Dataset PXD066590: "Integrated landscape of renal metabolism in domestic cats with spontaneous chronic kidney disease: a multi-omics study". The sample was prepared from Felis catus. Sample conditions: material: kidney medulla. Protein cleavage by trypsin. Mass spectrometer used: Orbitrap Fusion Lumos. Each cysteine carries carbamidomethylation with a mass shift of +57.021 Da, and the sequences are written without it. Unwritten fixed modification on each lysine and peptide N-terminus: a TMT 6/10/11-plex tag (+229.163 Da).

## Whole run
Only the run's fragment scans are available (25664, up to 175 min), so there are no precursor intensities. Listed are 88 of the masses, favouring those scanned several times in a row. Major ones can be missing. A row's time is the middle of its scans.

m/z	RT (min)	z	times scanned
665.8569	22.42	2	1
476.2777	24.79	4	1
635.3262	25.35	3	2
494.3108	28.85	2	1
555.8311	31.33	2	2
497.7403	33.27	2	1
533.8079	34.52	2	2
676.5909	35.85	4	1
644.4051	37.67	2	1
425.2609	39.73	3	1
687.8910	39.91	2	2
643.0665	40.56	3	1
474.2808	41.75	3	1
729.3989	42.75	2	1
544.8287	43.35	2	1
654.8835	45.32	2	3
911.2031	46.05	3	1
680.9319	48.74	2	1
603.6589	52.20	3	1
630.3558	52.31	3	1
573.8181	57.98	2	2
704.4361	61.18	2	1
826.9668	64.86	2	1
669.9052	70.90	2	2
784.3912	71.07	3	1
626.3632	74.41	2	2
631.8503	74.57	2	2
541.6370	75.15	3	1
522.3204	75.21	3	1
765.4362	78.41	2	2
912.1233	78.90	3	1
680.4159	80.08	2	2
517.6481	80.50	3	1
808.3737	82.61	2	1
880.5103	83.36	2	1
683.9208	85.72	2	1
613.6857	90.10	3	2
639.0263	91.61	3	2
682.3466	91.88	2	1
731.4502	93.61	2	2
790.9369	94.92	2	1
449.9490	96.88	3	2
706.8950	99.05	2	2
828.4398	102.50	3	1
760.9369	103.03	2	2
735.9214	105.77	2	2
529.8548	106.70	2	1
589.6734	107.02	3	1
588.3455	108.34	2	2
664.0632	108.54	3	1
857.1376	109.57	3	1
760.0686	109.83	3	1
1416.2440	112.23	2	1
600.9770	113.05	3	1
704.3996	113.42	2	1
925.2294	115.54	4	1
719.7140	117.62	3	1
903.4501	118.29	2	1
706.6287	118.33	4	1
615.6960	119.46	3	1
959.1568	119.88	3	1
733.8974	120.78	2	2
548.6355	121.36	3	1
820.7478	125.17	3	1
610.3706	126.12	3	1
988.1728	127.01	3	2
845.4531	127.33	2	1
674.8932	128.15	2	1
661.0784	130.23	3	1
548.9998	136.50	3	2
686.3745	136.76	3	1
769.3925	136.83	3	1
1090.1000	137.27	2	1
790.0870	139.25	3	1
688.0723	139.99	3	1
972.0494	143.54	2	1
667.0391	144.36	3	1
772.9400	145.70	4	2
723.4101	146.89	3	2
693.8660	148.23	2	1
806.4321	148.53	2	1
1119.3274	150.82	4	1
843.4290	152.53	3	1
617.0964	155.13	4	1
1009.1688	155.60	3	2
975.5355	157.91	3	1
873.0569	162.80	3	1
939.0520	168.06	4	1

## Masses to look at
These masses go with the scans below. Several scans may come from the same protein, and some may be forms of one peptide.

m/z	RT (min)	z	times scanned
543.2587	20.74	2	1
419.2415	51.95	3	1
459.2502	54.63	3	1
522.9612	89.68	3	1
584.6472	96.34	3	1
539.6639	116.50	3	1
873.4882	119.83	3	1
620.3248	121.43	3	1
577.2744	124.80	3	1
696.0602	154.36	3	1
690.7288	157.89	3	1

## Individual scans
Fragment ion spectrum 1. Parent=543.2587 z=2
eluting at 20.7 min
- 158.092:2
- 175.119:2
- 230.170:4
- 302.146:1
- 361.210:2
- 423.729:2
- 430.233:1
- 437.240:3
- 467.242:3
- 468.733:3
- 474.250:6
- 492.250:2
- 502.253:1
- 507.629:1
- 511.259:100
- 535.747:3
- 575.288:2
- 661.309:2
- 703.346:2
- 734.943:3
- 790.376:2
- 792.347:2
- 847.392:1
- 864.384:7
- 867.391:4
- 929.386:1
Proposed sequence: MMM[Oxidation]QSGR
ID confidence: high, 85%
Fragment annotation: 158.092 [y1-17], 175.119 [y1], 230.170 [cleaved tag], 302.146 [y3-17], 361.210 [b1], 474.250 [b2-18], 492.250 [b2], 511.259 [precursor-64(2+)], 575.288 [b3-64], 661.309 [y6-64], 703.346 [b4-64], 790.376 [b5-64]

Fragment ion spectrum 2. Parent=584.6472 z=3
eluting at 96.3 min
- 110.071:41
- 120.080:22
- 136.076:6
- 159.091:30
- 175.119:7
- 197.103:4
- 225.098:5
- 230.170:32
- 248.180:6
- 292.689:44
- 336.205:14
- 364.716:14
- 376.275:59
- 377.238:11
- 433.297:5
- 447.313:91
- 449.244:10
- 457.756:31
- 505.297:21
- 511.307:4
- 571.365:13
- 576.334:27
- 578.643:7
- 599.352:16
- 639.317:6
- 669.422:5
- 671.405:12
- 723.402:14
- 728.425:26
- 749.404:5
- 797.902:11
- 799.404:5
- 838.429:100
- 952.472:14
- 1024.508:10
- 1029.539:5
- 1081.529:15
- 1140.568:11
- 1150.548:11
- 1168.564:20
Proposed sequence: FQAFDWGSHAK
ID confidence: very high, 99%
Fragment annotation: 110.071 [immonium H], 120.080 [immonium F], 159.091 [immonium W], 197.103 [internal SH-28], 225.098 [internal SH], 230.170 [cleaved tag], 292.689 [y3(2+)], 336.205 [y4(2+)], 364.716 [y5(2+)], 376.275 [y1], 377.238 [b1], 447.313 [y2], 449.244 [y6-17(2+)], 457.756 [y6(2+)], 505.297 [b2], 576.334 [b3], 578.643 [precursor-18(3+)], 671.405 [y4], 723.402 [b4], 728.425 [y5], 838.429 [b5], 1024.508 [b6], 1029.539 [y7], 1081.529 [b7], 1140.568 [a8], 1150.548 [b8-18], 1168.564 [b8]

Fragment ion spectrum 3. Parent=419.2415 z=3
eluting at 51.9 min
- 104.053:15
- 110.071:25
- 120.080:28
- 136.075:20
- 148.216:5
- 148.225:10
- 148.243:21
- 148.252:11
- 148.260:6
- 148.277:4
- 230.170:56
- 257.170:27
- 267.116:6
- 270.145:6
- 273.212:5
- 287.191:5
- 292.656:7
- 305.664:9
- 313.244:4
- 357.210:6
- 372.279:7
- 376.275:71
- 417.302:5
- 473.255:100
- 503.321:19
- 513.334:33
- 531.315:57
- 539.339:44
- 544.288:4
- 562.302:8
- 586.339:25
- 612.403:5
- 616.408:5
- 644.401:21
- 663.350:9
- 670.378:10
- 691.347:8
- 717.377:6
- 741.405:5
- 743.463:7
Proposed sequence: GADIMYK
ID confidence: high, 95%
Fragment annotation: 104.053 [immonium M], 136.075 [immonium Y], 230.170 [cleaved tag], 287.191 [b1], 376.275 [y1], 473.255 [b3], 539.339 [y2], 586.339 [b4], 670.378 [y3], 717.377 [b5]
Likely co-fragmented peptide: MGLIVHK (3+, m/z 419.27): 513.334 [y2], 531.315 [b3], 612.403 [y3], 644.401 [b4], 743.463 [b5]

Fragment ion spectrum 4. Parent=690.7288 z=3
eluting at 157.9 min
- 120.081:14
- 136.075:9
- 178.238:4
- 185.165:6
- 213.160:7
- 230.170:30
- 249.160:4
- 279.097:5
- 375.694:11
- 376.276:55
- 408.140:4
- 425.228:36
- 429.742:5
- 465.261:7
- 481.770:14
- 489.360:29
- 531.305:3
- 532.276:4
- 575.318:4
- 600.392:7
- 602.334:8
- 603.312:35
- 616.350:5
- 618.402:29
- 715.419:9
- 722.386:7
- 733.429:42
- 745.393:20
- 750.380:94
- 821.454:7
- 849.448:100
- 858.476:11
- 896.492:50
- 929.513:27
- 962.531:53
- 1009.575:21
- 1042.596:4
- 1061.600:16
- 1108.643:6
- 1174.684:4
Proposed sequence: GMGGAFVLVLYDELK
ID confidence: low, 50%
Competing matches: GMGGAFVLVLYDEIK [low, 50%]
The I/L forms fit the peaks equally well.
Fragment annotation, assuming the first: 120.081 [immonium F], 136.075 [immonium Y], 185.165 [internal VL-28], 213.160 [internal VL], 230.170 [cleaved tag], 279.097 [internal YD], 376.276 [y1], 408.140 [internal YDE], 489.360 [y2], 532.276 [b4], 575.318 [a5], 600.392 [y3-18], 603.312 [b5], 618.402 [y3], 715.419 [y4-18], 722.386 [a6], 733.429 [y4], 750.380 [b6], 821.454 [a7], 849.448 [b7], 896.492 [y5], 962.531 [b8], 1009.575 [y6], 1061.600 [b9], 1108.643 [y7], 1174.684 [b10]

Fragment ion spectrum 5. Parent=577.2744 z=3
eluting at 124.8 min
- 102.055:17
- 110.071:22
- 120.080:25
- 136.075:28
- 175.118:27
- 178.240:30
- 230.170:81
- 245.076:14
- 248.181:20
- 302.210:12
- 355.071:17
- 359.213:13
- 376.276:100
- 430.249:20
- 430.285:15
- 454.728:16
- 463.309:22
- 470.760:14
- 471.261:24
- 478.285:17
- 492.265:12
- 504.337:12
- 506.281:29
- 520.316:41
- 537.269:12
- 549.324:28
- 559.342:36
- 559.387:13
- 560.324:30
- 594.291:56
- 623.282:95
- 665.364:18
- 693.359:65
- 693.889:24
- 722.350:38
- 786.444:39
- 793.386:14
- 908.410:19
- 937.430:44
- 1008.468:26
Proposed sequence: FCGVEDAVSEMTR
ID confidence: very high, 99%
Fragment annotation: 102.055 [immonium E], 120.080 [immonium F], 175.118 [y1], 230.170 [cleaved tag], 537.269 [b2], 594.291 [b3], 623.282 [y5], 665.364 [a4], 693.359 [b4], 722.350 [y6], 793.386 [y7], 908.410 [y8], 937.430 [b6], 1008.468 [b7]

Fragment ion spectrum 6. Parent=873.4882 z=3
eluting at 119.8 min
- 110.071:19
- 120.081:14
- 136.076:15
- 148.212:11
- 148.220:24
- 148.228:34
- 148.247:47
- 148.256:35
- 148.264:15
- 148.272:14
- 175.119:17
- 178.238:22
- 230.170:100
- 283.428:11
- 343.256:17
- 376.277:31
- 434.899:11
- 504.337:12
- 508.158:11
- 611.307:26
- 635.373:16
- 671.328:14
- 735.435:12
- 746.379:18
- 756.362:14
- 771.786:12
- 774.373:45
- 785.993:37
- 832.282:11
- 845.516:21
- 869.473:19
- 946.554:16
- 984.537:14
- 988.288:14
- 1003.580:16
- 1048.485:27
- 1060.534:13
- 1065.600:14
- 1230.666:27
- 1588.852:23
Proposed sequence: SGDLGEMEPLKGTPLMQK
ID confidence: high, 90%
Fragment annotation: 230.170 [cleaved tag], 376.277 [y1], 504.337 [y2], 635.373 [y3], 785.993 [y10(2+)], 845.516 [y5], 946.554 [y6], 1003.580 [y7], 1048.485 [b8], 1065.600 [y15(2+)]

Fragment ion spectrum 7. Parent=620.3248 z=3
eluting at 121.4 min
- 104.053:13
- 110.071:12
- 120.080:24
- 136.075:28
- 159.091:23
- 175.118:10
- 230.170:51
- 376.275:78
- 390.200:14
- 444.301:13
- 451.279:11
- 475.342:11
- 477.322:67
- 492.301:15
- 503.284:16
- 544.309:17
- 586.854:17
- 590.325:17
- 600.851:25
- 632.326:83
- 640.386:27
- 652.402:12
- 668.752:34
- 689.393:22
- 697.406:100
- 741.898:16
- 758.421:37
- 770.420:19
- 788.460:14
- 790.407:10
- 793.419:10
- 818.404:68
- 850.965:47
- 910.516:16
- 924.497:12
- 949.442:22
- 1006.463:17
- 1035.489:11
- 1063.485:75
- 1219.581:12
Proposed sequence: CIEWMGGVGYTK
ID confidence: very high, 99%
Fragment annotation: 104.053 [immonium M], 136.075 [immonium Y], 159.091 [immonium W], 230.170 [cleaved tag], 376.275 [y1], 390.200 [b1], 477.322 [y2], 503.284 [b2], 632.326 [b3], 640.386 [y3], 697.406 [y4], 790.407 [a4], 818.404 [b4], 910.516 [y7], 949.442 [b5], 1006.463 [b6], 1035.489 [a7], 1063.485 [b7], 1219.581 [b9]

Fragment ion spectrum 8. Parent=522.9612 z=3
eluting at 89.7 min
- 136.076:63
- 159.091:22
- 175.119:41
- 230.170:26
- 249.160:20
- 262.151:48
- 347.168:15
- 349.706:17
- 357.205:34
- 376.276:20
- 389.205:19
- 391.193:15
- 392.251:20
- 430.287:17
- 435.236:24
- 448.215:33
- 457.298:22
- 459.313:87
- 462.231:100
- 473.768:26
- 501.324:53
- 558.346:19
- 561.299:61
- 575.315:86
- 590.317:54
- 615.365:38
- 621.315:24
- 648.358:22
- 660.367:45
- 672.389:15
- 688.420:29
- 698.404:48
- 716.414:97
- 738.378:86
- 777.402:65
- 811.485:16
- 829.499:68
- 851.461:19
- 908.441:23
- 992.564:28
Proposed sequence: GLGTGTLYIAESR
ID confidence: very high, 99%
Fragment annotation: 136.076 [immonium Y], 175.119 [y1], 230.170 [cleaved tag], 262.151 [y2], 391.193 [y3], 457.298 [b3], 462.231 [y4], 558.346 [b4], 575.315 [y5], 615.365 [b5], 688.420 [a6], 698.404 [b6-18], 716.414 [b6], 738.378 [y6], 811.485 [b7-18], 829.499 [b7], 851.461 [y7], 992.564 [b8]

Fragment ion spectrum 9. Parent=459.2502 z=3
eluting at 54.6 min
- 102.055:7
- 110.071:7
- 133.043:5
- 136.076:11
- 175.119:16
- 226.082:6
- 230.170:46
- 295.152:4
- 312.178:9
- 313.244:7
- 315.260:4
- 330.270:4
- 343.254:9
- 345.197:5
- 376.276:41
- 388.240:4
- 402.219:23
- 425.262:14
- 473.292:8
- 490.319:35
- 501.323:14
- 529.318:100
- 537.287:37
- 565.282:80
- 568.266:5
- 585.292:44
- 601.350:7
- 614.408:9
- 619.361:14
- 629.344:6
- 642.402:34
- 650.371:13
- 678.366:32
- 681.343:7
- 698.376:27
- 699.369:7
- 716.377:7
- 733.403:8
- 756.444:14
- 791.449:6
Proposed sequence: DGYILCLHR
ID confidence: very high, 99%
Fragment annotation: 110.071 [immonium H], 133.043 [immonium C(cam)], 136.076 [immonium Y], 175.119 [y1], 230.170 [cleaved tag], 295.152 [y2-17], 312.178 [y2], 345.197 [b1], 402.219 [b2], 425.262 [y3], 537.287 [a3], 565.282 [b3], 568.266 [y4-17], 585.292 [y4], 650.371 [a4], 678.366 [b4], 681.343 [y5-17], 698.376 [y5], 791.449 [b5]

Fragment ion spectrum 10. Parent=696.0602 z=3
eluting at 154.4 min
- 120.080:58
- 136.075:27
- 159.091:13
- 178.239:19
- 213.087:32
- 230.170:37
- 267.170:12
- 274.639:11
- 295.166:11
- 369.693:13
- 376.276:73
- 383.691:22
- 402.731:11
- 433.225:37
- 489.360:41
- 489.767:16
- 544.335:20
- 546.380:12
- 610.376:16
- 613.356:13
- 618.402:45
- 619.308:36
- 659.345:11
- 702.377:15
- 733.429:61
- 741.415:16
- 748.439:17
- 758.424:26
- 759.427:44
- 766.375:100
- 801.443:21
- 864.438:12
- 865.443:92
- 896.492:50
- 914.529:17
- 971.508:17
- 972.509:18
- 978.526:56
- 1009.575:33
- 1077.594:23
Proposed sequence: GM[Oxidation]GGAFVLVLYDELK
ID confidence: low, 50%
Competing matches: GM[Oxidation]GGAFVLVLYDEIK [low, 50%]
The I/L forms fit the peaks equally well.
Fragment annotation, assuming the first: 120.080 [immonium F], 136.075 [immonium Y], 230.170 [cleaved tag], 376.276 [y1], 489.360 [y2], 618.402 [y3], 619.308 [b5], 702.377 [b6-64], 733.429 [y4], 766.375 [b6], 801.443 [b7-64], 865.443 [b7], 896.492 [y5], 914.529 [b8-64], 978.526 [b8], 1009.575 [y6], 1077.594 [b9]

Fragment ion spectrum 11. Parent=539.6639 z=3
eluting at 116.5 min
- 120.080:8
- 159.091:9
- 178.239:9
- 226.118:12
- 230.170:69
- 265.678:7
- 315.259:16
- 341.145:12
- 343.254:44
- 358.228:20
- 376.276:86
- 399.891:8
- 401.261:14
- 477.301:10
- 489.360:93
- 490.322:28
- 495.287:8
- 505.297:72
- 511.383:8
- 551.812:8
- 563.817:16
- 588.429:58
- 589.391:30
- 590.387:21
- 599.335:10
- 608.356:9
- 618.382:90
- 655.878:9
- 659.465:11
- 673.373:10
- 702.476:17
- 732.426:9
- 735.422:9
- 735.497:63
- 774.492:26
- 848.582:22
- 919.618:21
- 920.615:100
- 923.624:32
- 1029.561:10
Proposed sequence: QFLPQN[Deamidated]AVLK
ID confidence: very high, 98%
Fragment annotation: 120.080 [immonium F], 226.118 [internal PQ], 230.170 [cleaved tag], 341.145 [internal PQN[Deamidated]], 358.228 [b1], 376.276 [y1], 477.301 [a2], 489.360 [y2], 505.297 [b2], 588.429 [y3], 590.387 [a3], 618.382 [b3], 659.465 [y4], 774.492 [y5], 1029.561 [b7]

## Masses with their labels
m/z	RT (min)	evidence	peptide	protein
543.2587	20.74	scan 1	MMM[Oxidation]QSGR	ADP/ATP translocase (A0ABI7VVB3)
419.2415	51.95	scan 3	GADIMYK	ADP/ATP translocase (A0ABI7VVB3)
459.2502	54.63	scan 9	DGYILCLHR	LIPA
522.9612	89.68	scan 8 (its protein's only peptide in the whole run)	GLGTGTLYIAESR	CLNS1A (rests on one peptide)
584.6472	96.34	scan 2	FQAFDWGSHAK	LIPA
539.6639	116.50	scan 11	QFLPQN[Deamidated]AVLK	LIPA
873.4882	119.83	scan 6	SGDLGEMEPLKGTPLMQK	CTNND1
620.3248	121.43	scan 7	CIEWMGGVGYTK	ACADSB
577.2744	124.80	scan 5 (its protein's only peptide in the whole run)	FCGVEDAVSEMTR	PSPH (rests on one peptide)
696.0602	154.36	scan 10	GM[Oxidation]GGAFVLVLYDELK (I or L uncertain)	ADP/ATP translocase (A0ABI7VVB3)
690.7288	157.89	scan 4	GMGGAFVLVLYDELK (I or L uncertain)	ADP/ATP translocase (A0ABI7VVB3)

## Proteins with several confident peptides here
- Scans 1, 3, 4 and 10: 3 peptides of ADP/ATP translocase (A0ABI7VVB3). These scans cover residues 304-310, 312-318 and 347-361 of its 364 residues.
- Scans 2, 9 and 11: 3 peptides of Lipase A, lysosomal acid type (LIPA, A0ABI7WC50). These scans cover residues 183-191, 358-367 and 431-441 of its 517 residues.